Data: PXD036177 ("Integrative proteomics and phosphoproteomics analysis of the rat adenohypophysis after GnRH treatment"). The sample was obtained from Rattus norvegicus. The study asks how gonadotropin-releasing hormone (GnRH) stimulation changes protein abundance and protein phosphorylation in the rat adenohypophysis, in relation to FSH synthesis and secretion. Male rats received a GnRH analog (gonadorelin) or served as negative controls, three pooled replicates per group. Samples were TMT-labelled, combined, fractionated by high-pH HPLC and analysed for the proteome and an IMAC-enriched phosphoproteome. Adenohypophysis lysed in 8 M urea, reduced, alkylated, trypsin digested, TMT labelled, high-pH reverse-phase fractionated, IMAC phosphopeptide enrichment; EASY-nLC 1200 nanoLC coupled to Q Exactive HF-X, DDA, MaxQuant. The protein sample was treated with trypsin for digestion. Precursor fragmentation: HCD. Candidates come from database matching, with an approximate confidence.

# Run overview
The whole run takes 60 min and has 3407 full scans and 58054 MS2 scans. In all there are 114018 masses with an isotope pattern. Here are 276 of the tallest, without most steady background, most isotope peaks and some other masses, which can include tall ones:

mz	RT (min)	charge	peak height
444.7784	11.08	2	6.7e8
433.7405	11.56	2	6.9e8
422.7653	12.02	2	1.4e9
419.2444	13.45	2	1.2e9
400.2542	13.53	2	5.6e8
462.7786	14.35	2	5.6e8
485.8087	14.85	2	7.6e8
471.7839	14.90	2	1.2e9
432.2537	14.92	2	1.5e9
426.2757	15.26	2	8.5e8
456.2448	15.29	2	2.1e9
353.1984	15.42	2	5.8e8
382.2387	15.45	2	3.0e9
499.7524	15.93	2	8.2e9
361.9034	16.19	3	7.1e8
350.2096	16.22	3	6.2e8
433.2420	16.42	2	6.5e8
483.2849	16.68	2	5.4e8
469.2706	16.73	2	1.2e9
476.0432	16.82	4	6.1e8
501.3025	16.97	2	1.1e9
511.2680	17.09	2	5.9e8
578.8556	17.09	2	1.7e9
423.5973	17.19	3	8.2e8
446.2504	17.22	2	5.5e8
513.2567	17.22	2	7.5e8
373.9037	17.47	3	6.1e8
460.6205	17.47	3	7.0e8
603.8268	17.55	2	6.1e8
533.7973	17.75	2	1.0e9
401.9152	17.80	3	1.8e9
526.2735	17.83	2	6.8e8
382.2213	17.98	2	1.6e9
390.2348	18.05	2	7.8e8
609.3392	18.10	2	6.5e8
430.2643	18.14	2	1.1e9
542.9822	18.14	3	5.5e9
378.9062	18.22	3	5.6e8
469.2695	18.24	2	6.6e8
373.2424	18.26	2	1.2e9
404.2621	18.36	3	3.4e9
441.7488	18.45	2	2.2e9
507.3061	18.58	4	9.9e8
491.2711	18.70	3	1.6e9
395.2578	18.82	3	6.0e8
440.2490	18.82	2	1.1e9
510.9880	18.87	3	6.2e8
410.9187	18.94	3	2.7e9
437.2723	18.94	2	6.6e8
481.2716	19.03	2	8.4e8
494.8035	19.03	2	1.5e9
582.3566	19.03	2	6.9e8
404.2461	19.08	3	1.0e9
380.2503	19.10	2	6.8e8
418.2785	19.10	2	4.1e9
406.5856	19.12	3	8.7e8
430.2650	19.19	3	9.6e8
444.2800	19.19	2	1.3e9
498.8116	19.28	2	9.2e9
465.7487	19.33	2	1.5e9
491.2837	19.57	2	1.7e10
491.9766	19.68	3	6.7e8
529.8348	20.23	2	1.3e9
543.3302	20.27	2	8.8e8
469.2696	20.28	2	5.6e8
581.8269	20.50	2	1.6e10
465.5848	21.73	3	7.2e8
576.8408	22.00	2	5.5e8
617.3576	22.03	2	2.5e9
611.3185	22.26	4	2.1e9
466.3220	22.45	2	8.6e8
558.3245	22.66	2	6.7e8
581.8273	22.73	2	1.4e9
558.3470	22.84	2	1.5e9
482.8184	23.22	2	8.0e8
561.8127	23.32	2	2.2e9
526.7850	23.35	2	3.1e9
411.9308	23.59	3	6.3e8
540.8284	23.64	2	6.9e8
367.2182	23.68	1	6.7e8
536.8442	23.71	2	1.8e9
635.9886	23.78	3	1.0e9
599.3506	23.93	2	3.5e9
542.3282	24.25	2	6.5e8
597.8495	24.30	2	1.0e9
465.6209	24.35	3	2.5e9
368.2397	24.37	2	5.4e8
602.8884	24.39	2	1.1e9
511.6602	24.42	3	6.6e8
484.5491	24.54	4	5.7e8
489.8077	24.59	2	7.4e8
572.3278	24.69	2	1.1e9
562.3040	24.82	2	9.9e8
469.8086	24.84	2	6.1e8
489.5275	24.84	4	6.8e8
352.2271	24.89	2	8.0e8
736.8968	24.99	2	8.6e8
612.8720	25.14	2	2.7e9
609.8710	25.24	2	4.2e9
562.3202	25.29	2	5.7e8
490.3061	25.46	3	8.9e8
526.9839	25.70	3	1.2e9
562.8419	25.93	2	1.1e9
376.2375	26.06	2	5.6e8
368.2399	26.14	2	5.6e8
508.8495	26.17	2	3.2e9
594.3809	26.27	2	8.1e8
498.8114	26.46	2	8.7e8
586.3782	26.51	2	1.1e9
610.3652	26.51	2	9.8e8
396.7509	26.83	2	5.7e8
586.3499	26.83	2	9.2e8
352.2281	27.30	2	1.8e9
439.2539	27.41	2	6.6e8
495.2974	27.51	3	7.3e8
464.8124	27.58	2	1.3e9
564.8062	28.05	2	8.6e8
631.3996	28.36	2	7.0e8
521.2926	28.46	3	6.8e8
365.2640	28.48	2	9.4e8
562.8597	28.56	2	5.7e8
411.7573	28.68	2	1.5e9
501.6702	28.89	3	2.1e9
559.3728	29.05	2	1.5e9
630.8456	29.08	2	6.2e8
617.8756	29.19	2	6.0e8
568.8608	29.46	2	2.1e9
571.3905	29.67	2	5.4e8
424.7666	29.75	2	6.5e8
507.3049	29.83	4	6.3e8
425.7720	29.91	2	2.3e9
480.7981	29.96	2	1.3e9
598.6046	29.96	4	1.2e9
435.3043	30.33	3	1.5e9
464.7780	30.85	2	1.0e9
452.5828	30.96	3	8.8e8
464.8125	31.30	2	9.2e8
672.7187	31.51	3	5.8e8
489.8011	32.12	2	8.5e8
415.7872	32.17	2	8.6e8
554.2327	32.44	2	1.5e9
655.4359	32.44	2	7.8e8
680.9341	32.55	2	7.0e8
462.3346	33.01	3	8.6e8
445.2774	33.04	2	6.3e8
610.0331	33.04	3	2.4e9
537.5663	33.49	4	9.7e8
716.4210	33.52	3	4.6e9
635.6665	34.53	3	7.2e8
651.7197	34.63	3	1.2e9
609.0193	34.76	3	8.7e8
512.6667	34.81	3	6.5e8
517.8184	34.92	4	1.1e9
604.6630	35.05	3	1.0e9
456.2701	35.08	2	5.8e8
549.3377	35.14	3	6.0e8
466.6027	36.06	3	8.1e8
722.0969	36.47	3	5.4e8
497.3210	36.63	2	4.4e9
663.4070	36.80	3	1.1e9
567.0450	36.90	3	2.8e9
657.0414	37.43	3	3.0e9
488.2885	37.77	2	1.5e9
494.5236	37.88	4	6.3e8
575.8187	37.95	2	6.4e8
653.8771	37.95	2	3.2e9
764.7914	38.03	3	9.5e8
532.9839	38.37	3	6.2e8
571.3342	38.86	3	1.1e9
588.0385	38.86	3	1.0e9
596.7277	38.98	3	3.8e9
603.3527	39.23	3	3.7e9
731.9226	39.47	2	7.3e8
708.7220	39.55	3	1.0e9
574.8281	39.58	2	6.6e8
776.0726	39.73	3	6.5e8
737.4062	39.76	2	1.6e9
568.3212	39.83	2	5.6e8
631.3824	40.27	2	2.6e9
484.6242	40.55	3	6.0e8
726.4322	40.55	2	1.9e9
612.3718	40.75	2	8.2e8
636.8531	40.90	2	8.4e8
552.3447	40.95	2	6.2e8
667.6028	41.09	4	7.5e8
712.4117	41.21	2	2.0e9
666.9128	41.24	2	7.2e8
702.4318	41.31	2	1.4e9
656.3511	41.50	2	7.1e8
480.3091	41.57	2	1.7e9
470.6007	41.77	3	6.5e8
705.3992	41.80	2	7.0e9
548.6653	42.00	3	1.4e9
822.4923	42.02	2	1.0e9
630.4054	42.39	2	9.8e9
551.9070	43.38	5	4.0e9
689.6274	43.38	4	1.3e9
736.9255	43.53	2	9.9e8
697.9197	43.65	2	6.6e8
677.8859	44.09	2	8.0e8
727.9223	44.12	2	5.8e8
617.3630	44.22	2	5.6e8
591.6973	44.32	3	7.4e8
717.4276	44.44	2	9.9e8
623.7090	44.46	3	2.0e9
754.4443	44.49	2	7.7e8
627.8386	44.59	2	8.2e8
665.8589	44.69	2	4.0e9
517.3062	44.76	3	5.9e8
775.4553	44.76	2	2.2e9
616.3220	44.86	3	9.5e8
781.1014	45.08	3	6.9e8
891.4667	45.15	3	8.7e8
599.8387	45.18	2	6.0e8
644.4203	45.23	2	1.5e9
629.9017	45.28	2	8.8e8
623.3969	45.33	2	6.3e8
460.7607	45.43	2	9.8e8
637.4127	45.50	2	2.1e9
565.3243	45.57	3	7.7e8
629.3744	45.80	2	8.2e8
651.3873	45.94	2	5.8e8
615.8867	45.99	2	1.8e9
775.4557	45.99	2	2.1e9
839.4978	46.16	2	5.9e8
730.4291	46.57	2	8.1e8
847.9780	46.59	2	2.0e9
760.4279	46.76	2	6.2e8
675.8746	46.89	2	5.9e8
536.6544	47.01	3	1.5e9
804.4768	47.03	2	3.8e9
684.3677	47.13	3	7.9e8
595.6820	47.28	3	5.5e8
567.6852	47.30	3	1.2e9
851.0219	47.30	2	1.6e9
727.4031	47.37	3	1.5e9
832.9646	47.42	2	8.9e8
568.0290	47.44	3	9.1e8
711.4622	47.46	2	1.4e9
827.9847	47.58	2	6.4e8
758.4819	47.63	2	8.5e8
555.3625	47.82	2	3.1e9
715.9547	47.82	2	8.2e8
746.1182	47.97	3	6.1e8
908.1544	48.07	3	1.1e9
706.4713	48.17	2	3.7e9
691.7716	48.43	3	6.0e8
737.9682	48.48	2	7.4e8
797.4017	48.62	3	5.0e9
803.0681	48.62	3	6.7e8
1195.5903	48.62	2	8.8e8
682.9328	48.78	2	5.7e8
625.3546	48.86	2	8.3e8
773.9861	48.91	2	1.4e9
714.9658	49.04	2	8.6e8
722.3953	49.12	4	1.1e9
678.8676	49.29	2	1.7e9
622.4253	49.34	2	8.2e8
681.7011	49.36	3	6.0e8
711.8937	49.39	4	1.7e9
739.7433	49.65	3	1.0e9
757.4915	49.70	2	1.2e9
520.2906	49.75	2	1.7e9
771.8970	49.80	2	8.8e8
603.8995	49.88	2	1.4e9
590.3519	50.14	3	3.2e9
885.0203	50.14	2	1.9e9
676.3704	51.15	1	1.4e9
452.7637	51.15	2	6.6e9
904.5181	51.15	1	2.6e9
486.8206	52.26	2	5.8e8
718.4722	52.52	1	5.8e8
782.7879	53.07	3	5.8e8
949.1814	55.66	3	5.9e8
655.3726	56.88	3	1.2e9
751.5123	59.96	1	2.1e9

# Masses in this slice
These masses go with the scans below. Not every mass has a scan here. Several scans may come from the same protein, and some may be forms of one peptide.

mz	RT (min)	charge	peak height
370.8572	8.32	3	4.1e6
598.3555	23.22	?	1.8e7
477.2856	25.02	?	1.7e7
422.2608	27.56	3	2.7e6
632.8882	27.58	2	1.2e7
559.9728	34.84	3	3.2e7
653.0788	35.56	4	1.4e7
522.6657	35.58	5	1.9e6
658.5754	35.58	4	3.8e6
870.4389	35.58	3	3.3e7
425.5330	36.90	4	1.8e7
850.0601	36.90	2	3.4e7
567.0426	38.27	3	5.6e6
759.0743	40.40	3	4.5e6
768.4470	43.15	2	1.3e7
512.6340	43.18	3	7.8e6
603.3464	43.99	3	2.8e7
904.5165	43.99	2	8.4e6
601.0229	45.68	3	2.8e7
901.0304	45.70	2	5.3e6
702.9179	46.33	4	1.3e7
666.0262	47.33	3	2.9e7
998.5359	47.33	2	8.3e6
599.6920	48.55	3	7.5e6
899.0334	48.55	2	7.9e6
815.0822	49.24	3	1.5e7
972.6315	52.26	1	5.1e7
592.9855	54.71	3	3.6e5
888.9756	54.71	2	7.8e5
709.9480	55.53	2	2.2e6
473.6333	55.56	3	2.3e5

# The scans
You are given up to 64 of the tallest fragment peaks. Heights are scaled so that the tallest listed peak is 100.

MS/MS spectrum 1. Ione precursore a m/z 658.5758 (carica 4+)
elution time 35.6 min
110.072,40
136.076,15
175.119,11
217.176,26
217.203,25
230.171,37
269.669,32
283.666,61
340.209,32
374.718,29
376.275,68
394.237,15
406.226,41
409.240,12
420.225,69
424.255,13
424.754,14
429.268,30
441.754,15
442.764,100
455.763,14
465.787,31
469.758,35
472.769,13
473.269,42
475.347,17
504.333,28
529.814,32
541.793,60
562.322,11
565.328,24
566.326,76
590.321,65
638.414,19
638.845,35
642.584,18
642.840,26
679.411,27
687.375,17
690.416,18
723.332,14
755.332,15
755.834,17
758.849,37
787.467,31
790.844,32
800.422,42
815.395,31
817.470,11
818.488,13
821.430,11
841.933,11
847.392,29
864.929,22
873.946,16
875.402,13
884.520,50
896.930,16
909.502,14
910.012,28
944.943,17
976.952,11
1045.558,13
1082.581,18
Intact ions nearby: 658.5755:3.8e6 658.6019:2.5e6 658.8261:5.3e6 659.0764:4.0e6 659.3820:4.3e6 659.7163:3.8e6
Ion assignments:
y1: 376.275
y2: 475.347
y3: 638.414
y5 2+: 441.754
y10 2+: 755.332
y11 2+: 790.844
y12 2+: 847.392
y13 2+: 896.930
y14 2+: 976.952
b2: 429.268
b3: 566.326
b3 2+: 283.666
b4: 679.411
b4 2+: 340.209
b5 2+: 420.225
b6 2+: 469.758
b13 2+: 875.402
y10-CH4SO 2+: 723.332
y11-CH4SO 2+: 758.849
y12-CH4SO 2+: 815.395
y13-CH4SO 2+: 864.929
y14-CH4SO 2+: 944.943
b5-H2O: 821.430
imm H: 110.072
imm Y: 136.076
whole tag: 230.171
y10 2+ M+1: 755.834
Best match: (tmt)-QAHLC(cam)VLASNC(cam)DEPM(ox)YVK(tmt) plus a sodium ion in place of a proton (+21.982 Da), site not determined
Probability: 0.85
Other possibilities: (tmt)-QAHLC(cam)VLASNC(cam)DEP(ox)MYVK(tmt) with a sodium ion in place of a proton (+21.982 Da); the site is not settled - 0.05
Protein: Small ribosomal subunit protein eS12 (Rps12, P63324)

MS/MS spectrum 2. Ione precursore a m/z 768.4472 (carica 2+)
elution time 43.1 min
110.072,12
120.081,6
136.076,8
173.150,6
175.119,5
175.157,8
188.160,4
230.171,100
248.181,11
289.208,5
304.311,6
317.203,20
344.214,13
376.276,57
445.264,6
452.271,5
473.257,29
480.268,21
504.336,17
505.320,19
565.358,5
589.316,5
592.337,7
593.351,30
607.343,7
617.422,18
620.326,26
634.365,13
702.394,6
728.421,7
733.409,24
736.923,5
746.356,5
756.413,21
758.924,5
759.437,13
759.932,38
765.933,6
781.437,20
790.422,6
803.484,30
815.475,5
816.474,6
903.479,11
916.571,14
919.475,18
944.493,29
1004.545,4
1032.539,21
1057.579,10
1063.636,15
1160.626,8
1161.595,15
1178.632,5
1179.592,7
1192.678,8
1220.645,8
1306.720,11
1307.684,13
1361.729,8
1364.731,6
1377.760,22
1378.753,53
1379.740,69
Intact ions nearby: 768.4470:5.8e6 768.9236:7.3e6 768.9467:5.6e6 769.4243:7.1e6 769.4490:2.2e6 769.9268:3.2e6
Ion assignments:
y1: 376.276
y2: 504.336
y3: 617.422
y5: 803.484
y6: 916.571
y7: 1063.636
y8: 1192.678
b1: 344.214
b2: 473.257
b3: 620.326
b4: 733.409
b6: 919.475
b8: 1160.626
a2: 445.264
a3: 592.337
parent-H2O 2+: 759.437
parent-NH3 2+: 759.932
imm F: 120.081
whole tag: 230.171
Best match: (tmt)-NEFLGELQK(tmt)
Probability: 0.99
Other possibilities: none close
Protein: Septin-11 (Septin11, B3GNI6)

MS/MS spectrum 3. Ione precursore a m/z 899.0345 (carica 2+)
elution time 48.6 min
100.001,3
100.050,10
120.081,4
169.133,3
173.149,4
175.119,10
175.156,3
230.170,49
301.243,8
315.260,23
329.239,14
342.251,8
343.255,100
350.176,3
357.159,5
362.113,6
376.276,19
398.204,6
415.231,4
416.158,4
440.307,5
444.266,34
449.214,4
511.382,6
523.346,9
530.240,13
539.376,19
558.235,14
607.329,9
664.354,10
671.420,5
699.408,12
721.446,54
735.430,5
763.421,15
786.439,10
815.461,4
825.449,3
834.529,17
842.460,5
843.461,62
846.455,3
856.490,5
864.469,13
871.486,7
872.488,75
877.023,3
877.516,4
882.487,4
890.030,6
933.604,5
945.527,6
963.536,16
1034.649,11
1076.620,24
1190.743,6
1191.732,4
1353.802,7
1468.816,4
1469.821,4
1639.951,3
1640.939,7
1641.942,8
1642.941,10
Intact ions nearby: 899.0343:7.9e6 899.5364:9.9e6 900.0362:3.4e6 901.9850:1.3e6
Ion assignments:
y1: 376.276
y2: 523.346
y4: 721.446
y5: 834.529
y6: 933.604
y7: 1034.649
y9: 1190.743
y10: 1353.802
y11: 1468.816
b1: 329.239
b2: 444.266
b3: 607.329
b4: 664.354
b5: 763.421
b6: 864.469
b7: 963.536
b8: 1076.620
b6-H2O: 846.455
b7-H2O: 945.527
a1: 301.243
a5: 735.430
parent-H2O 2+: 890.030
imm F: 120.081
whole tag: 230.170
y11 M+1: 1469.821
Best match: (tmt)-VN(deam)YGVTVLPTFK(tmt)
Probability: 0.99
Other possibilities: none close
Protein: Maltose/maltodextrin-binding periplasmic protein (malE, P0AEX9, Escherichia coli)

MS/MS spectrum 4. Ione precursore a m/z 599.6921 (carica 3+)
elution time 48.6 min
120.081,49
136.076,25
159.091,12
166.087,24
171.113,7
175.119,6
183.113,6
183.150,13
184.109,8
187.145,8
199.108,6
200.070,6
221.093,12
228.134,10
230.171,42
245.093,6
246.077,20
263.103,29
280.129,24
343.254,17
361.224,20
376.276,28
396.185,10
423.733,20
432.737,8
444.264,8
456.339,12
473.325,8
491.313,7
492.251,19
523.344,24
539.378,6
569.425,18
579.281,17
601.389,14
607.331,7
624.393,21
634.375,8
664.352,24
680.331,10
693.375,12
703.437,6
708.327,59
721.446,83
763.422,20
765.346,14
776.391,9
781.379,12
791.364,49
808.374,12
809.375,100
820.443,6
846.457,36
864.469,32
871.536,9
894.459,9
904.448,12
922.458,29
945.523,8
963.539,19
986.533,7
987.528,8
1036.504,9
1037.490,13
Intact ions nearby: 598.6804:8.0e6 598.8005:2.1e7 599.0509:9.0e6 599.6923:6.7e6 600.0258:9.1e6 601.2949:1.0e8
The same neutral mass as scan 3, in a different charge state and at about the same time. Recurring here: scan 3's b3, b4, b5, b6, b7, y1, y2 and y4.
Ion assignments:
y1: 376.276
y2: 523.344
y3: 624.393
y4: 721.446
y4 2+: 361.224
b2: 444.264
b3: 607.331
b4: 664.352
b5: 763.422
b6: 864.469
b7: 963.539
y4-H2O: 703.437
b6-H2O: 846.457
b7-H2O: 945.523
imm F: 120.081
imm Y: 136.076
whole tag: 230.171
Best match: (tmt)-VN(deam)YGVTVLPTFK(tmt)
Probability: 0.98
Other possibilities: none close
Protein: Maltose/maltodextrin-binding periplasmic protein (malE, P0AEX9, Escherichia coli)

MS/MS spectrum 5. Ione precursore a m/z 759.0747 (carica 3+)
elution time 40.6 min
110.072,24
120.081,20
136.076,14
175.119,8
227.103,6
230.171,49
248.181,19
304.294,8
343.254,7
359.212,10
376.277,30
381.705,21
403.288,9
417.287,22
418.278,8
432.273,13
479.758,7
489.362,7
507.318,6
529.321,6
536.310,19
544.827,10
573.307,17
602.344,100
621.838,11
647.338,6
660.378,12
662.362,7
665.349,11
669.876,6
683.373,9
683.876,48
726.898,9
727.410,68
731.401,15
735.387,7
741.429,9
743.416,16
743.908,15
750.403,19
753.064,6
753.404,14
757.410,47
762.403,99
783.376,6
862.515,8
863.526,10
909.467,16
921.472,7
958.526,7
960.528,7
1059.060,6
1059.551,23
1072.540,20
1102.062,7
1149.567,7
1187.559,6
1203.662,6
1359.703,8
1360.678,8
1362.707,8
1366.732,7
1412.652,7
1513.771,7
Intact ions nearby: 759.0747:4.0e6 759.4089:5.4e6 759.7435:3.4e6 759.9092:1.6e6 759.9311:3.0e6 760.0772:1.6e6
Ion assignments:
y1: 376.277
y2: 536.310
y3: 665.349
y4: 762.403
y4 2+: 381.705
y5: 909.467
y6: 1072.540
y7: 1187.559
y9: 1412.652
b1: 359.212
b3: 863.526
b3 2+: 432.273
b5 2+: 544.827
b6: 1203.662
b6 2+: 602.344
b7: 1366.732
b7 2+: 683.876
b8 2+: 757.410
y3-H2O: 647.338
parent-H2O 3+: 753.064
parent-NH3 3+: 753.404
int. PE: 227.103
imm F: 120.081
imm Y: 136.076
whole tag: 230.171
Best match: (tmt)-EK(tmt)FPQDYFPEC(cam)K(tmt)
Probability: 0.99
Other possibilities: none close
Protein: Inositol polyphosphate-5-phosphatase A (Inpp5a, D3ZZX1)

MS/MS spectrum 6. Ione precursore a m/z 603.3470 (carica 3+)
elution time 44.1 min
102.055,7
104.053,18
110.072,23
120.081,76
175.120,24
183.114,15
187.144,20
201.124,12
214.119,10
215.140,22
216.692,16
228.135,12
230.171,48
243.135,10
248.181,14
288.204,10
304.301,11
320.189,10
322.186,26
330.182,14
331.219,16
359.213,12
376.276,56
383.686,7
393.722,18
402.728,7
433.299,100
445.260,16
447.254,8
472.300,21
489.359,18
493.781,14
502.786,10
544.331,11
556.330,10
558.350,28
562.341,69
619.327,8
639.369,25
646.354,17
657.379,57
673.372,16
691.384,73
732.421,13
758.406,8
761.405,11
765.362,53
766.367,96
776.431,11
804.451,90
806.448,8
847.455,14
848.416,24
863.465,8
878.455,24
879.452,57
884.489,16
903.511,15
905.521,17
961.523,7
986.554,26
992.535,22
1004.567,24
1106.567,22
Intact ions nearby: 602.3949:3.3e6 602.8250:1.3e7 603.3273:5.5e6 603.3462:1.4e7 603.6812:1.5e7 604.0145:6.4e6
Ion assignments:
y1: 376.276
y2: 433.299
y3: 562.341
y4: 691.384
y6: 905.521
b1: 331.219
b4: 556.330
b5: 657.379
b6: 804.451
b7: 903.511
b8: 1004.567
y3-H2O: 544.331
y4-H2O: 673.372
y10-H2O 2+: 646.354
b5-H2O: 639.369
b8-H2O: 986.554
int. VT-H2O: 183.114
int. TL-CO: 187.144
int. VT: 201.124
int. TL: 215.140
int. LE: 243.135
imm E: 102.055
imm F: 120.081
whole tag: 230.171
Best match: (tmt)-TPAGTFVTLEEGK(tmt)
Probability: 0.99
Other possibilities: none close
Protein: Nicotinamide phosphoribosyltransferase (Nampt, Q80Z29)

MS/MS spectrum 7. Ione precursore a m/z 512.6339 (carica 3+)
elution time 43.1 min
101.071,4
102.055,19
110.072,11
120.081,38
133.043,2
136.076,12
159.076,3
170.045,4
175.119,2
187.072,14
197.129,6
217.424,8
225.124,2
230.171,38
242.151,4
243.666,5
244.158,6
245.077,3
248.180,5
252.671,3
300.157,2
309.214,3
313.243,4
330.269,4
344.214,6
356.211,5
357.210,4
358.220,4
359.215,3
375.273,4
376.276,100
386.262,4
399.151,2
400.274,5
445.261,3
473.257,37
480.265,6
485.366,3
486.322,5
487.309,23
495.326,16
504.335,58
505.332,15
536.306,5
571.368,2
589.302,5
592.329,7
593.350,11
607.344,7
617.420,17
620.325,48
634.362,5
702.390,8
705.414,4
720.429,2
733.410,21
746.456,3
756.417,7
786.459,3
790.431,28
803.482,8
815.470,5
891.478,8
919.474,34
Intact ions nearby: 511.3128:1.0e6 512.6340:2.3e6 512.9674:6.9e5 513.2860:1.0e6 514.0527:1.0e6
The same neutral mass as scan 2, in a different charge state and at about the same time. Shared peaks include scan 2's b2, b3, b4, b6, y1, y2, y3 and y5.
Ion assignments:
y1: 376.276
y2: 504.335
y2 2+: 252.671
y3: 617.420
y3 2+: 309.214
y4: 746.456
y5: 803.482
b1: 344.214
b2: 473.257
b3: 620.325
b4: 733.410
b5: 790.431
b6: 919.474
y2-H2O: 486.322
y2-NH3: 487.309
y2-NH3 2+: 244.158
y5-NH3: 786.459
a2: 445.261
a3: 592.329
a4: 705.414
a6: 891.478
int. GE-CO: 159.076
int. GE: 187.072
int. LQ: 242.151
int. LGE: 300.157
imm Q: 101.071
imm E: 102.055
imm F: 120.081
whole tag: 230.171
Best match: (tmt)-NEFLGELQK(tmt)
Probability: 0.99
Other possibilities: none close
Protein: Septin-11 (Septin11, B3GNI6)

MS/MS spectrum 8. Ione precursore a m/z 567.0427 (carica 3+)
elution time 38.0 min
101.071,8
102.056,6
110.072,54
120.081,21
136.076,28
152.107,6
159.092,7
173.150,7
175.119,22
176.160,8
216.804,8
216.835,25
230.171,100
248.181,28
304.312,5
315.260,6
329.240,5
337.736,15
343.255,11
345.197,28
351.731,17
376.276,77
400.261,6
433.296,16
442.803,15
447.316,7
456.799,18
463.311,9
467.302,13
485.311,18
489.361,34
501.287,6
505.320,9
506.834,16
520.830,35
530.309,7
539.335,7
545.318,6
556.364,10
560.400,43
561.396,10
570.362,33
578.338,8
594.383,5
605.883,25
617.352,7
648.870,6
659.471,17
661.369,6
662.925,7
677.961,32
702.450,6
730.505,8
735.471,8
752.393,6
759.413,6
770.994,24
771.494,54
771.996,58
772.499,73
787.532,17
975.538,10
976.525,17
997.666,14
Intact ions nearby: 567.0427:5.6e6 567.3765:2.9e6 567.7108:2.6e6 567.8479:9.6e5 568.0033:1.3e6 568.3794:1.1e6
Ion assignments:
y1: 376.276
y2: 489.361
y3: 560.400
y4: 659.471
y5: 730.505
y6: 787.532
y8: 997.666
y9 2+: 677.961
b1: 345.197
b2: 702.450
b2 2+: 351.731
b3 2+: 400.261
b4 2+: 456.799
b5 2+: 485.311
b6 2+: 520.830
b7 2+: 570.362
b8 2+: 605.883
whole tag: 230.171
Best match: (tmt)-DK(tmt)PLGAVALK(tmt)
Probability: 0.99
Other possibilities: none close
Protein: Maltose/maltodextrin-binding periplasmic protein (malE, P0AEX9, Escherichia coli)

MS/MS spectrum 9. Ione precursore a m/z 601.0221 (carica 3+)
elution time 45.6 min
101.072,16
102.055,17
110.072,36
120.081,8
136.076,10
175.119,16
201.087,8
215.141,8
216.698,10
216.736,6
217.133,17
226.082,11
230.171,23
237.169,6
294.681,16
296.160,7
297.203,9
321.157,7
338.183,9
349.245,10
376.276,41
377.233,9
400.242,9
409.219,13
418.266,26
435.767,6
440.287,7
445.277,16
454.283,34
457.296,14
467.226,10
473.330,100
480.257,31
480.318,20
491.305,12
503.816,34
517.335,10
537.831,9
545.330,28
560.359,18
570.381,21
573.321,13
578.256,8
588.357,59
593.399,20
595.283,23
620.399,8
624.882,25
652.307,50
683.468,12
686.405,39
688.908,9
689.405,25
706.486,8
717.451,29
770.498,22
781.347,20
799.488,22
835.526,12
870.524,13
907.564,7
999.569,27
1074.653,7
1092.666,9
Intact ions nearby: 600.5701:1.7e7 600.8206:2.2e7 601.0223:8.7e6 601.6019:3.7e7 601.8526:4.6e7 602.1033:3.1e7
Ion assignments:
y1: 376.276
y2: 491.305
y3: 588.357
y3 2+: 294.681
y4: 689.405
b4: 573.321
b5: 686.405
b6: 799.488
b7: 870.524
b8: 999.569
imm Q: 101.072
imm E: 102.055
whole tag: 230.171
Best match: (tmt)-AQSGLLAEITPDK(tmt)
Probability: 0.99
Other possibilities: none close
Protein: Maltose/maltodextrin-binding periplasmic protein (malE, P0AEX9, Escherichia coli)

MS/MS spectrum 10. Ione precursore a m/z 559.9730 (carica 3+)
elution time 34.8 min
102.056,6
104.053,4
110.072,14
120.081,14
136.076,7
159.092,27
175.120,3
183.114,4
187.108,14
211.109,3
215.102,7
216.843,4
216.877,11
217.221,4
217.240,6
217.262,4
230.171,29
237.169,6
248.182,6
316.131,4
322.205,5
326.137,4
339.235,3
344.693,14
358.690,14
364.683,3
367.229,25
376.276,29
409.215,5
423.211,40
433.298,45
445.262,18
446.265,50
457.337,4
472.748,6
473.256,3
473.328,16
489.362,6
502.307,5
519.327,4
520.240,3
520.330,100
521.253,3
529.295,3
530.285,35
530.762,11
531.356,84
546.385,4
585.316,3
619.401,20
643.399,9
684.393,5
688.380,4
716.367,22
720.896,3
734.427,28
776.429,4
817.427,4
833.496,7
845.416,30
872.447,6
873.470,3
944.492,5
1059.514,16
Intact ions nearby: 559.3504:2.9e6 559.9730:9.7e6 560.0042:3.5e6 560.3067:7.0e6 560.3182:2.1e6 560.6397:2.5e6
Ion assignments:
y1: 376.276
y2: 433.298
y3: 520.330
y4: 619.401
y5: 734.427
y6: 833.496
b1: 367.229
b3: 716.367
b3 2+: 358.690
b4: 845.416
b4 2+: 423.211
b5: 944.492
b5 2+: 472.748
b6: 1059.514
y7-NH3 2+: 473.256
b6-H2O 2+: 521.253
a1: 339.235
a3: 688.380
int. VS: 187.108
int. VD: 215.102
int. WE: 316.131
imm E: 102.056
imm H: 110.072
imm Y: 136.076
imm W: 159.092
whole tag: 230.171
Best match: (tmt)-HYWEVDVSGK(tmt)
Probability: 0.99
Other possibilities: none close
Protein: Similar to 9230105E10Rik protein (Trim5, F7FKX1)

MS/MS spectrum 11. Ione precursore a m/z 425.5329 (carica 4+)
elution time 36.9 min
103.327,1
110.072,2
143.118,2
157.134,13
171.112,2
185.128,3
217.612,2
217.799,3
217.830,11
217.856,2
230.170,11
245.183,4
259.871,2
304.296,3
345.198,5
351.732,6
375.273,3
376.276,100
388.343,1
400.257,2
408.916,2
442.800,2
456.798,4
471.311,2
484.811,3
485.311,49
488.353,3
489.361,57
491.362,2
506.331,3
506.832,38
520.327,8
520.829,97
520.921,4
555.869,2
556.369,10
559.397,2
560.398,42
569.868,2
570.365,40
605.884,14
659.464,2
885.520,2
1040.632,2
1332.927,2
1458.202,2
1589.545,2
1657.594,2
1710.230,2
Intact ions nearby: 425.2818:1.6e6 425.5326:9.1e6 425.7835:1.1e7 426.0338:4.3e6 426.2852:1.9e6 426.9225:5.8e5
The same neutral mass as scan 8, at another charge. Recurring here: scan 8's b5 2+, b6 2+, b7 2+, b8 2+, y1, y2, y3 and y4.
Ion assignments:
y1: 376.276
y2: 489.361
y2 2+: 245.183
y3: 560.398
y4: 659.464
b1: 345.198
b2 2+: 351.732
b3 2+: 400.257
b4 2+: 456.798
b5 2+: 485.311
b6 2+: 520.829
b7 2+: 570.365
b8 2+: 605.884
int. LG-CO: 143.118
int. AL-CO: 157.134
int. LG: 171.112
int. AL: 185.128
whole tag: 230.170
Best match: (tmt)-DK(tmt)PLGAVALK(tmt)
Probability: 0.99
Other possibilities: none close
Protein: Maltose/maltodextrin-binding periplasmic protein (malE, P0AEX9, Escherichia coli)

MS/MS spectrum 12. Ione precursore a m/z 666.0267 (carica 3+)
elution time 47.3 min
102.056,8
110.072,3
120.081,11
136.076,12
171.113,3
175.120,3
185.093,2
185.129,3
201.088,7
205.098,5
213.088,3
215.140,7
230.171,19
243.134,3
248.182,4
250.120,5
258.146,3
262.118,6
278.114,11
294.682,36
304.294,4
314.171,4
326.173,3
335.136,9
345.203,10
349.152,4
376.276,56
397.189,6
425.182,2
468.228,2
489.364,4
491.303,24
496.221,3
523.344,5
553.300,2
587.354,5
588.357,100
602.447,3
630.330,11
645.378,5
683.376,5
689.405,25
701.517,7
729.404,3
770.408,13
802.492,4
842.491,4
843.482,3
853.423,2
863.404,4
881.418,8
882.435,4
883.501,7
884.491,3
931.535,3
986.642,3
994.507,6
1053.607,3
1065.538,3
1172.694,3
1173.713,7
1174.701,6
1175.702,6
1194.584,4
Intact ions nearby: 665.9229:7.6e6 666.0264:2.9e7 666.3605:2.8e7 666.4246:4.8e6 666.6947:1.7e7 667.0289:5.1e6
Relative to scan 9, the neutral mass is about 195.01 Da heavier. Shared peaks include scan 9's y1, y2, y3, y3 2+ and y4. Moved by the same mass: scan 9's b5 to 881.418 (b9 here), b6 to 994.507 (b10 here), b7 to 1065.538 (b11 here), b8 to 1194.584 (b12 here).
Ion assignments:
y1: 376.276
y2: 491.303
y3: 588.357
y3 2+: 294.682
y4: 689.405
y4 2+: 345.203
y5: 802.492
y6: 931.535
b2: 205.098
b3: 262.118
b4: 425.182
b5: 496.221
b9: 881.418
b10: 994.507
b11: 1065.538
b12: 1194.584
b9-H2O: 863.404
a4: 397.189
a5: 468.228
a9: 853.423
int. GL: 171.113
int. PD-CO: 185.093
int. LA: 185.129
int. AE: 201.088
int. PD: 213.088
int. IT: 215.140
int. EI: 243.134
int. SGL: 258.146
int. GGY: 278.114
int. LAE: 314.171
int. GGYA: 349.152
imm E: 102.056
imm F: 120.081
imm Y: 136.076
whole tag: 230.171
Best match: FGGYAQSGLLAEITPDK(tmt)
Probability: 0.99
Other possibilities: none close
Protein: Maltose/maltodextrin-binding periplasmic protein (malE, P0AEX9, Escherichia coli)

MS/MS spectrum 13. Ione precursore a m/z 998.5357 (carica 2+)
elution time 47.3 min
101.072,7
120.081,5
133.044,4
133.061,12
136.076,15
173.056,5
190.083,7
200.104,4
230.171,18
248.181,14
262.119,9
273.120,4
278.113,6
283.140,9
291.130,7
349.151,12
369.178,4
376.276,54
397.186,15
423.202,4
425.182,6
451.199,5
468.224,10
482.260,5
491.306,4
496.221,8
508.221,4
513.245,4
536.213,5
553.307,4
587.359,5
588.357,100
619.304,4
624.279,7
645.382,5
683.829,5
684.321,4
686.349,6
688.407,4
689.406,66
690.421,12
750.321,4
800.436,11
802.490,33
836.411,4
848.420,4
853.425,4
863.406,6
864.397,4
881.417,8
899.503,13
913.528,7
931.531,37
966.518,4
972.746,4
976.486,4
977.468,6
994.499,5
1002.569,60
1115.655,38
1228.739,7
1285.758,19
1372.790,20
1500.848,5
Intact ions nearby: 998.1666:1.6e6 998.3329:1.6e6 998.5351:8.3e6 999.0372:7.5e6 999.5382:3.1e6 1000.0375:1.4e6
The same neutral mass as scan 12, in a different charge state and at about the same time. Recurring here: that scan's b9, b10, y1, y2, y3, y4, y5 and y6.
Ion assignments:
y1: 376.276
y2: 491.306
y3: 588.357
y4: 689.406
y5: 802.490
y6: 931.531
y7: 1002.569
y8: 1115.655
y9: 1228.739
y10: 1285.758
y11: 1372.790
y12: 1500.848
b3: 262.119
b4: 425.182
b5: 496.221
b6: 624.279
b9: 881.417
b10: 994.499
y6-H2O: 913.528
b8-H2O: 750.321
b9-H2O: 863.406
b9-NH3: 864.397
b10-H2O: 976.486
b10-NH3: 977.468
a4: 397.186
a5: 468.224
a9: 853.425
int. AQ: 200.104
int. QSG: 273.120
int. GGY: 278.113
int. GGYA: 349.151
imm Q: 101.072
imm F: 120.081
imm Y: 136.076
whole tag: 230.171
Best match: FGGYAQSGLLAEITPDK(tmt)
Probability: 0.99
Other possibilities: none close
Protein: Maltose/maltodextrin-binding periplasmic protein (malE, P0AEX9, Escherichia coli)

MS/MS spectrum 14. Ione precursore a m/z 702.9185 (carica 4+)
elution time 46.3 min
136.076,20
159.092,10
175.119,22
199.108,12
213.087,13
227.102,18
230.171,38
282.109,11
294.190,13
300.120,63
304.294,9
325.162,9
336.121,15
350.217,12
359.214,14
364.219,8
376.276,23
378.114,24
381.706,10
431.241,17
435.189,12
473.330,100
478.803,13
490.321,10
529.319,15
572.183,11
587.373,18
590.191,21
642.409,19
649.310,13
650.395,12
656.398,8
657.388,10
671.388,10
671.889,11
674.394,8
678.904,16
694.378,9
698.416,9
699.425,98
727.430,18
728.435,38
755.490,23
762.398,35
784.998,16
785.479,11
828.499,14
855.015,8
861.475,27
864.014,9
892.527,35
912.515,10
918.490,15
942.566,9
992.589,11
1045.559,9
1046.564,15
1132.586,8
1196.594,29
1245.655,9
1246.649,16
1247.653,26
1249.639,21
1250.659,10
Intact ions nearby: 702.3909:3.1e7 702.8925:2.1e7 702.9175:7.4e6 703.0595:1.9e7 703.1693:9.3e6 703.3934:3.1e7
Ion assignments:
y1: 376.276
y2: 490.321
y3: 587.373
y3 2+: 294.190
y4: 656.398
y5: 727.430
y5 2+: 364.219
y7: 912.515
b5 2+: 478.803
b8 2+: 650.395
b9 2+: 678.904
b10 2+: 728.435
b12 2+: 828.499
b13 2+: 864.014
b14 2+: 892.527
b13-H2O 2+: 855.015
parent-H2O 4+: 698.416
whole tag: 230.171
Best match: (tmt)-GQPSK(tmt)PFVGVLSAGINAAS(-h2o)PNK(tmt)
Probability: 0.85
Other possibilities: something unlisted - 0.15
Protein: Maltose/maltodextrin-binding periplasmic protein (malE, P0AEX9, Escherichia coli)

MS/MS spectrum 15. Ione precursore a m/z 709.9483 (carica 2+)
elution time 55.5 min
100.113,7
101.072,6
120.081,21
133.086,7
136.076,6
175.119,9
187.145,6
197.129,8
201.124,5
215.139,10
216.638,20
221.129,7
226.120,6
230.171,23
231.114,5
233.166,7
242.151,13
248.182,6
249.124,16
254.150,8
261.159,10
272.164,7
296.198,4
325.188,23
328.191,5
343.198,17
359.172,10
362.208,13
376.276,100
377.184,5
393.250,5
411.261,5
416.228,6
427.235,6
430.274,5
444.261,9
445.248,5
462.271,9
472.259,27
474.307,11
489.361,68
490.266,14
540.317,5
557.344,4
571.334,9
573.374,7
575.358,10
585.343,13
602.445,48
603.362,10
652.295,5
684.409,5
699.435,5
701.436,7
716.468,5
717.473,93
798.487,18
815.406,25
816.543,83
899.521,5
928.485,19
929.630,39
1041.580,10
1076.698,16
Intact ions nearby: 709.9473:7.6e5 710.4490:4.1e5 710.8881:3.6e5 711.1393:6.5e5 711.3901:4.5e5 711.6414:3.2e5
Ion assignments:
y1: 376.276
y2: 489.361
y3: 602.445
y4: 717.473
y5: 816.543
y6: 929.630
y7: 1076.698
b3: 242.151
b4: 343.198
b5: 490.266
b4-H2O: 325.188
b5-H2O: 472.259
b6-H2O: 585.343
b7-H2O: 684.409
a2: 101.072
a5: 462.271
parent-NH3 2+: 701.436
int. LT-CO: 187.145
int. LT-H2O: 197.129
int. LT: 215.139
int. TF-CO: 221.129
int. TF-H2O: 231.114
int. FL-CO: 233.166
int. TF: 249.124
int. FL: 261.159
int. LTF: 362.208
imm F: 120.081
whole tag: 230.171
Best match: AGLTFLVDLIK(tmt)
Probability: 0.99
Other possibilities: none close
Protein: Maltose/maltodextrin-binding periplasmic protein (malE, P0AEX9, Escherichia coli)

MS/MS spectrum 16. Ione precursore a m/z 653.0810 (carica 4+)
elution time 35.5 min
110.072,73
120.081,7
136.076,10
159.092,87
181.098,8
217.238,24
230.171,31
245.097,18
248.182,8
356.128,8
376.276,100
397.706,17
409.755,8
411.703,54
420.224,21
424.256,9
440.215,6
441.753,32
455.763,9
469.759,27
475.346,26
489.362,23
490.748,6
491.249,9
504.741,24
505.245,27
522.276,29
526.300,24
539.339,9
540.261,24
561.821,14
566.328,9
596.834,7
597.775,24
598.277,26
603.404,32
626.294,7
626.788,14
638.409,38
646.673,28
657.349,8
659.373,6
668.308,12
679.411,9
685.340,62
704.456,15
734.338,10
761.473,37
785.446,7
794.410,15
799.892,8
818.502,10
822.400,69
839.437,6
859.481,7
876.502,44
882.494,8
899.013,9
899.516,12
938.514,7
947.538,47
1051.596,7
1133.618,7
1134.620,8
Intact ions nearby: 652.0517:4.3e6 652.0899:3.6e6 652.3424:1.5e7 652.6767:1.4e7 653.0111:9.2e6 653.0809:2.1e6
Against scan 1, the neutral mass is about 21.98 Da lighter. Recurring here: scan 1's b3, b4, b5 2+, b6 2+, y1, y2, y3 and y5 2+.
Ion assignments:
y1: 376.276
y2: 475.346
y3: 638.409
y4: 785.446
y5: 882.494
y5 2+: 441.753
b3: 566.328
b4: 679.411
b5: 839.437
b5 2+: 420.224
b6: 938.514
b6 2+: 469.759
b7: 1051.596
b7 2+: 526.300
b8 2+: 561.821
b12 2+: 799.892
y5-CH4SO: 818.502
y5-CH4SO 2+: 409.755
imm H: 110.072
imm Y: 136.076
whole tag: 230.171
Best match: (tmt)-QAHLC(cam)VLASNC(cam)DEPM(ox)YVK(tmt)
Probability: 0.99
Other possibilities: none close
Protein: Small ribosomal subunit protein eS12 (Rps12, P63324)
Probably mixed in: (tmt)-YEYHWADGTNIK(tmt), 3+, precursor 652.34. Ions: y2 489.362, b2 522.276, y3 603.404, b3 685.340, y4 704.456, y5 761.473, b4 822.400, y6 876.502, y7 947.538, y8 1133.618

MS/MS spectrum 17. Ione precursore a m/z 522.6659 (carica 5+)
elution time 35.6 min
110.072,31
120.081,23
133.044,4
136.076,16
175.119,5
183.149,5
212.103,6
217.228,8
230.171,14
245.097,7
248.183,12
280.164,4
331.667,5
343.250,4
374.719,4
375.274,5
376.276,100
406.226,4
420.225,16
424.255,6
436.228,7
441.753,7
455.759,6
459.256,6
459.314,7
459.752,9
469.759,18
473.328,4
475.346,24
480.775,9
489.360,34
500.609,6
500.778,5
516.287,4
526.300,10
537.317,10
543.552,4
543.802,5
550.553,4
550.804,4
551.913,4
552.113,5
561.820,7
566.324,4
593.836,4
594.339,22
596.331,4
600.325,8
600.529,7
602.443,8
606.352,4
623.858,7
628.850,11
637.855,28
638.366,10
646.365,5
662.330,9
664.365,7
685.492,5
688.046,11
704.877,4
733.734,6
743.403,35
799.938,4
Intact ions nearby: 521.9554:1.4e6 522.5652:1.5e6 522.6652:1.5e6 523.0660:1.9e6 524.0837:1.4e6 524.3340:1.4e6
The same neutral mass as scan 16, at another charge and at about the same time. Recurring here: that scan's b3, b5 2+, b6 2+, b7 2+, b8 2+, y1, y2 and y5 2+.
Ion assignments:
y1: 376.276
y2: 475.346
y5 2+: 441.753
b3: 566.324
b5 2+: 420.225
b6 2+: 469.759
b7 2+: 526.300
b8 2+: 561.820
b9-H2O 2+: 596.331
imm H: 110.072
imm C(cam): 133.044
imm Y: 136.076
whole tag: 230.171
Best match: (tmt)-QAHLC(cam)VLASNC(cam)DEPM(ox)YVK(tmt)
Probability: 0.90
Other possibilities: none close
Protein: Small ribosomal subunit protein eS12 (Rps12, P63324)

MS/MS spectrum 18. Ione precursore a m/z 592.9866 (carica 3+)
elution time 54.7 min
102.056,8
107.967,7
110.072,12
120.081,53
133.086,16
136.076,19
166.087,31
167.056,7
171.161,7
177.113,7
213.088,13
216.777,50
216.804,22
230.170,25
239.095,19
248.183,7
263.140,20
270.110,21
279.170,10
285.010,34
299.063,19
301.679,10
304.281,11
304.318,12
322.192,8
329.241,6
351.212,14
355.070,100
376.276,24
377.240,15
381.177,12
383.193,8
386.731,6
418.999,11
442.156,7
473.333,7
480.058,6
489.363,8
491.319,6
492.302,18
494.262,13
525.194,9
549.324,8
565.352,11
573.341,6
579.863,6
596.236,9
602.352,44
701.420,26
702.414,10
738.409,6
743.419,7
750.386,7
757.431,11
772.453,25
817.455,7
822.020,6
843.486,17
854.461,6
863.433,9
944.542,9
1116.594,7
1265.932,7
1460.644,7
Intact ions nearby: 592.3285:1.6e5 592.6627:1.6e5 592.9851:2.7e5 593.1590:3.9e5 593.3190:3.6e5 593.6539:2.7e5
Ion assignments:
y1: 166.087
y2: 279.170
b1: 377.240
b3: 602.352
b4: 701.420
b5: 772.453
b6: 843.486
b7: 944.542
b9: 1116.594
int. DGP: 270.110
int. GPDI: 383.193
imm F: 120.081
whole tag: 230.170
Best match: (tmt)-FPQVAATGDGPDIIF
Probability: 0.99
Other possibilities: none close
Protein: Maltose/maltodextrin-binding periplasmic protein (malE, P0AEX9, Escherichia coli)

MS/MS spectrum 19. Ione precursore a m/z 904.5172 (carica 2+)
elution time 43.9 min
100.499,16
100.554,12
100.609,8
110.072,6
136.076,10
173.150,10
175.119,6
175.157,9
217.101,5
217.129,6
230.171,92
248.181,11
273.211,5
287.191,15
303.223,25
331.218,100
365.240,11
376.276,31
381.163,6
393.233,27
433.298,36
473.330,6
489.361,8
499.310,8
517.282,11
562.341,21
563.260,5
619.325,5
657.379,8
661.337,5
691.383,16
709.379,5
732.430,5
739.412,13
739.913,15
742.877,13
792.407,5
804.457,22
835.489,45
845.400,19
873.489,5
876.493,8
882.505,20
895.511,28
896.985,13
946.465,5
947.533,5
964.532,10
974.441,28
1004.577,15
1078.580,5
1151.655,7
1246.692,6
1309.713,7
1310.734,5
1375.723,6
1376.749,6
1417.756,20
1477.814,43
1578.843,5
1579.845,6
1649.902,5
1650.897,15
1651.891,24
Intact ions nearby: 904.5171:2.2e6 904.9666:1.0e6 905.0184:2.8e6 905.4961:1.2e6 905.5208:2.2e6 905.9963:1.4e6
The same neutral mass as scan 6, in a different charge state and at about the same time. The peaks in common include that scan's b1, b5, y1, y2, y3 and y4.
Ion assignments:
y1: 376.276
y2: 433.298
y3: 562.341
y4: 691.383
y8: 1151.655
y10: 1309.713
y12: 1477.814
y12 2+: 739.412
b1: 331.218
b3: 499.310
b5: 657.379
b10: 1246.692
b11: 1375.723
a1: 303.223
parent-H2O 2+: 895.511
whole tag: 230.171
y12 2+ M+1: 739.913
Best match: (tmt)-TPAGTFVTLEEGK(tmt)
Probability: 0.99
Other possibilities: none close
Protein: Nicotinamide phosphoribosyltransferase (Nampt, Q80Z29)

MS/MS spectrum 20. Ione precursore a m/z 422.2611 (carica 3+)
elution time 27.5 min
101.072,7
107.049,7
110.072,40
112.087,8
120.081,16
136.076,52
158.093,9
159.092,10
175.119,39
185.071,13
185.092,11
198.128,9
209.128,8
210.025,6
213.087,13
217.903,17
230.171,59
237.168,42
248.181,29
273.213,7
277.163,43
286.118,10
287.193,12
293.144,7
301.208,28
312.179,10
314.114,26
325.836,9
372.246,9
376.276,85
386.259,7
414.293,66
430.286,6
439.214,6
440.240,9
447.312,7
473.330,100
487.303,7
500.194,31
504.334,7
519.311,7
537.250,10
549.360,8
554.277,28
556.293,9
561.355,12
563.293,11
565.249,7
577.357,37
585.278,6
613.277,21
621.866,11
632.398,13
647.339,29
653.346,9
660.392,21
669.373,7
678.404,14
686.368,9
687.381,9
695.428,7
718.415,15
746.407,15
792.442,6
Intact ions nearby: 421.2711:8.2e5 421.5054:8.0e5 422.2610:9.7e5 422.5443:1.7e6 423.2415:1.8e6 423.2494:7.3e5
Ion assignments:
y1: 376.276
y2: 473.330
y2 2+: 237.168
b1: 301.208
b2: 414.293
b3: 577.357
b4: 678.404
b5: 792.442
b4-H2O: 660.392
a1: 273.213
a3: 549.360
imm Y: 136.076
whole tag: 230.171
Best match: (tmt)-ALYTNPK(tmt)
Probability: 0.98
Other possibilities: none close
Protein: Retinoid-inducible serine carboxypeptidase (Scpep1, Q920A6)

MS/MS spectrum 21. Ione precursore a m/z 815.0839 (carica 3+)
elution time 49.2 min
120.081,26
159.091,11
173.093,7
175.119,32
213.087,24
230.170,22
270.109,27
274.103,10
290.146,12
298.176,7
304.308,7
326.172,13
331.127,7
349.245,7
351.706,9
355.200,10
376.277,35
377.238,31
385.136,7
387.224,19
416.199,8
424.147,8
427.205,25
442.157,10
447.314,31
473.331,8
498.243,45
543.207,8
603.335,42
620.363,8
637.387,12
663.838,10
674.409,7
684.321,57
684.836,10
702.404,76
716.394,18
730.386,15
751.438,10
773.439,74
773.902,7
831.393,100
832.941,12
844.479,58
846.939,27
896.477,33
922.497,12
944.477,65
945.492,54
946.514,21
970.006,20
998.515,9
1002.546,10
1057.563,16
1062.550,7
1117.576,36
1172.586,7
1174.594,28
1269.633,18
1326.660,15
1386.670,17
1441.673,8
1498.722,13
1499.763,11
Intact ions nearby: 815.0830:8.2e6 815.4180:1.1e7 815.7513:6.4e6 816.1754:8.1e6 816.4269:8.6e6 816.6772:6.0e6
Ion assignments:
y1: 175.119
y2: 290.146
y3: 427.205
y4: 498.243
y5: 684.321
y6: 831.393
y6 2+: 416.199
y7: 944.477
y8: 1057.563
y9: 1172.586
y10: 1269.633
y11: 1326.660
y11 2+: 663.838
y13: 1498.722
b1: 377.238
b3: 603.335
b4: 702.404
b5: 773.439
b6: 844.479
b8: 1002.546
b9: 1117.576
b10: 1174.594
b12: 1386.670
b13: 1499.763
a1: 349.245
a4: 674.409
int. AT: 173.093
int. PD: 213.087
int. DGP: 270.109
int. TGD: 274.103
int. PQ(deam)V: 326.172
int. TGDG: 331.127
int. DGPD: 385.136
imm F: 120.081
imm W: 159.091
whole tag: 230.170
Best match: (tmt)-FPQ(deam)VAATGDGPDIIFWAHDR
Probability: 0.98
Other possibilities: none close
Protein: Maltose/maltodextrin-binding periplasmic protein (malE, P0AEX9, Escherichia coli)

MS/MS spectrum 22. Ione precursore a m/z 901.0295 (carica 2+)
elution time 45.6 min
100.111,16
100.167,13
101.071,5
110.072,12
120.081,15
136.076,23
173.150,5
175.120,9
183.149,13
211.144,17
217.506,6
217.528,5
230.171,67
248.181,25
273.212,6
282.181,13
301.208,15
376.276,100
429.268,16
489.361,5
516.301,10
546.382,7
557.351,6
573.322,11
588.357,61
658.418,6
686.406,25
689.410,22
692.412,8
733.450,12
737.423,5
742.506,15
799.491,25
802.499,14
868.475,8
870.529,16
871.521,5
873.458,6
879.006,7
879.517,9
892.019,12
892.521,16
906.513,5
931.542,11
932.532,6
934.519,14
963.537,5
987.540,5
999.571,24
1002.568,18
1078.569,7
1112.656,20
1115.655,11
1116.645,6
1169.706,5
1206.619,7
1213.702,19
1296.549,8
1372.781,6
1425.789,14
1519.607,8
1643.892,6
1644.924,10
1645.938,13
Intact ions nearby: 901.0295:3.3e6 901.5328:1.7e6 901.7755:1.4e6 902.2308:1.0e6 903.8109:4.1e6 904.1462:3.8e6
Same neutral mass as scan 9, at another charge and at about the same time. The peaks in common include that scan's b4, b5, b6, b7, b8, y1, y3 and y4.
Ion assignments:
y1: 376.276
y3: 588.357
y4: 689.410
y5: 802.499
y6: 931.542
y7: 1002.568
y8: 1115.655
y11: 1372.781
b1: 301.208
b2: 429.268
b3: 516.301
b4: 573.322
b5: 686.406
b6: 799.491
b7: 870.529
b8: 999.571
b9: 1112.656
b10: 1213.702
b12: 1425.789
a1: 273.212
parent-H2O 2+: 892.019
parent-NH3 2+: 892.521
imm Q: 101.071
whole tag: 230.171
Best match: (tmt)-AQSGLLAEITPDK(tmt)
Probability: 0.99
Other possibilities: none close
Protein: Maltose/maltodextrin-binding periplasmic protein (malE, P0AEX9, Escherichia coli)

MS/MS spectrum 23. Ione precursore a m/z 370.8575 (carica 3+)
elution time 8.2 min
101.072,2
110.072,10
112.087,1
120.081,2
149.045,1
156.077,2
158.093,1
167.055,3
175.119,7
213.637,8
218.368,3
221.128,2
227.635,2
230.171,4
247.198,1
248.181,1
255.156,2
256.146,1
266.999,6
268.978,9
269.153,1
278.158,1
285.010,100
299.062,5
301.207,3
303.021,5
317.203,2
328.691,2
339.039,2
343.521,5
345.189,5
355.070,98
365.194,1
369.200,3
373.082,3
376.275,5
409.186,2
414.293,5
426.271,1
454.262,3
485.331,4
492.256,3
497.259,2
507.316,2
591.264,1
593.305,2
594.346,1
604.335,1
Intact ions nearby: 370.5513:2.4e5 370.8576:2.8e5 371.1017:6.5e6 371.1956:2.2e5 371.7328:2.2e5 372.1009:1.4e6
Ion assignments:
y1: 175.119
y3: 409.186
b1: 317.203
b2: 454.262
b2 2+: 227.635
b3 2+: 278.158
y1-NH3: 158.093
y3-CH4SO: 345.189
y4-CH4SO: 492.256
y5-CH4SO: 593.305
b3-H2O 2+: 269.153
a2: 426.271
imm H: 110.072
imm R-NH3: 112.087
imm F: 120.081
whole tag: 230.171
Best match: (tmt)-SHTFSM(ox)R
Probability: 0.90
Other possibilities: none close
Protein: Similar to 9230105E10Rik protein (Trim5, F7FKX1)

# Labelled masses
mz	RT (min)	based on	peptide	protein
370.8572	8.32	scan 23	(tmt)-SHTFSM(ox)R	Trim5
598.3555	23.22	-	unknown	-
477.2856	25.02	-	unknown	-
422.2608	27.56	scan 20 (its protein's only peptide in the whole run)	(tmt)-ALYTNPK(tmt)	Scpep1 (rests on one peptide)
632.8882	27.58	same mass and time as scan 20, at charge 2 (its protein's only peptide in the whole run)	(tmt)-ALYTNPK(tmt)	Scpep1 (rests on one peptide)
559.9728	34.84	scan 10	(tmt)-HYWEVDVSGK(tmt)	Trim5
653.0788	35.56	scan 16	(tmt)-QAHLC(cam)VLASNC(cam)DEPM(ox)YVK(tmt)	Rps12
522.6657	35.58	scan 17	(tmt)-QAHLC(cam)VLASNC(cam)DEPM(ox)YVK(tmt)	Rps12
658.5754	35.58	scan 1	(tmt)-QAHLC(cam)VLASNC(cam)DEPM(ox)YVK(tmt) with a sodium ion in place of a proton (+21.982 Da); the site is not settled (site uncertain)	Rps12
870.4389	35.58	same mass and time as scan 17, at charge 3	(tmt)-QAHLC(cam)VLASNC(cam)DEPM(ox)YVK(tmt)	Rps12
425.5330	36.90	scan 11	(tmt)-DK(tmt)PLGAVALK(tmt)	malE
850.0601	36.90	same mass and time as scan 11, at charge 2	(tmt)-DK(tmt)PLGAVALK(tmt)	malE
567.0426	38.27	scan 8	(tmt)-DK(tmt)PLGAVALK(tmt)	malE
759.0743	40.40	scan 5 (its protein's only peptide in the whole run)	(tmt)-EK(tmt)FPQDYFPEC(cam)K(tmt)	Inpp5a (rests on one peptide)
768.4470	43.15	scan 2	(tmt)-NEFLGELQK(tmt)	Septin11
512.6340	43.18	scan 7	(tmt)-NEFLGELQK(tmt)	Septin11
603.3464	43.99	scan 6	(tmt)-TPAGTFVTLEEGK(tmt)	Nampt
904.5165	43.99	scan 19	(tmt)-TPAGTFVTLEEGK(tmt)	Nampt
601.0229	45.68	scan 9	(tmt)-AQSGLLAEITPDK(tmt)	malE
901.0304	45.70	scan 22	(tmt)-AQSGLLAEITPDK(tmt)	malE
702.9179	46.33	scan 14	(tmt)-GQPSK(tmt)PFVGVLSAGINAAS(-h2o)PNK(tmt)	malE
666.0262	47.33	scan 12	FGGYAQSGLLAEITPDK(tmt)	malE
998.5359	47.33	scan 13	FGGYAQSGLLAEITPDK(tmt)	malE
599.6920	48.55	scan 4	(tmt)-VN(deam)YGVTVLPTFK(tmt)	malE
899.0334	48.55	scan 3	(tmt)-VN(deam)YGVTVLPTFK(tmt)	malE
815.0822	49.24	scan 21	(tmt)-FPQ(deam)VAATGDGPDIIFWAHDR	malE
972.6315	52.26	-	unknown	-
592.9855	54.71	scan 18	(tmt)-FPQVAATGDGPDIIF	malE
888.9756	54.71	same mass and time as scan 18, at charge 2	(tmt)-FPQVAATGDGPDIIF	malE
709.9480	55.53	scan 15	AGLTFLVDLIK(tmt)	malE
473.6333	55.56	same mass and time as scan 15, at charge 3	AGLTFLVDLIK(tmt)	malE

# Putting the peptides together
- Scans 3, 4, 8, 9, 11, 12, 13, 14, 15, 18, 21 and 22: 8 peptides of Maltose/maltodextrin-binding periplasmic protein (malE, P0AEX9, Escherichia coli). These scans cover residues 73-109, 216-226, 266-299 and 322-331 of its 396 residues.
- Scans 10 and 23: 2 peptides of Similar to 9230105E10Rik protein (Trim5, F7FKX1). These scans cover residues 258-264 and 353-362 of its 511 residues.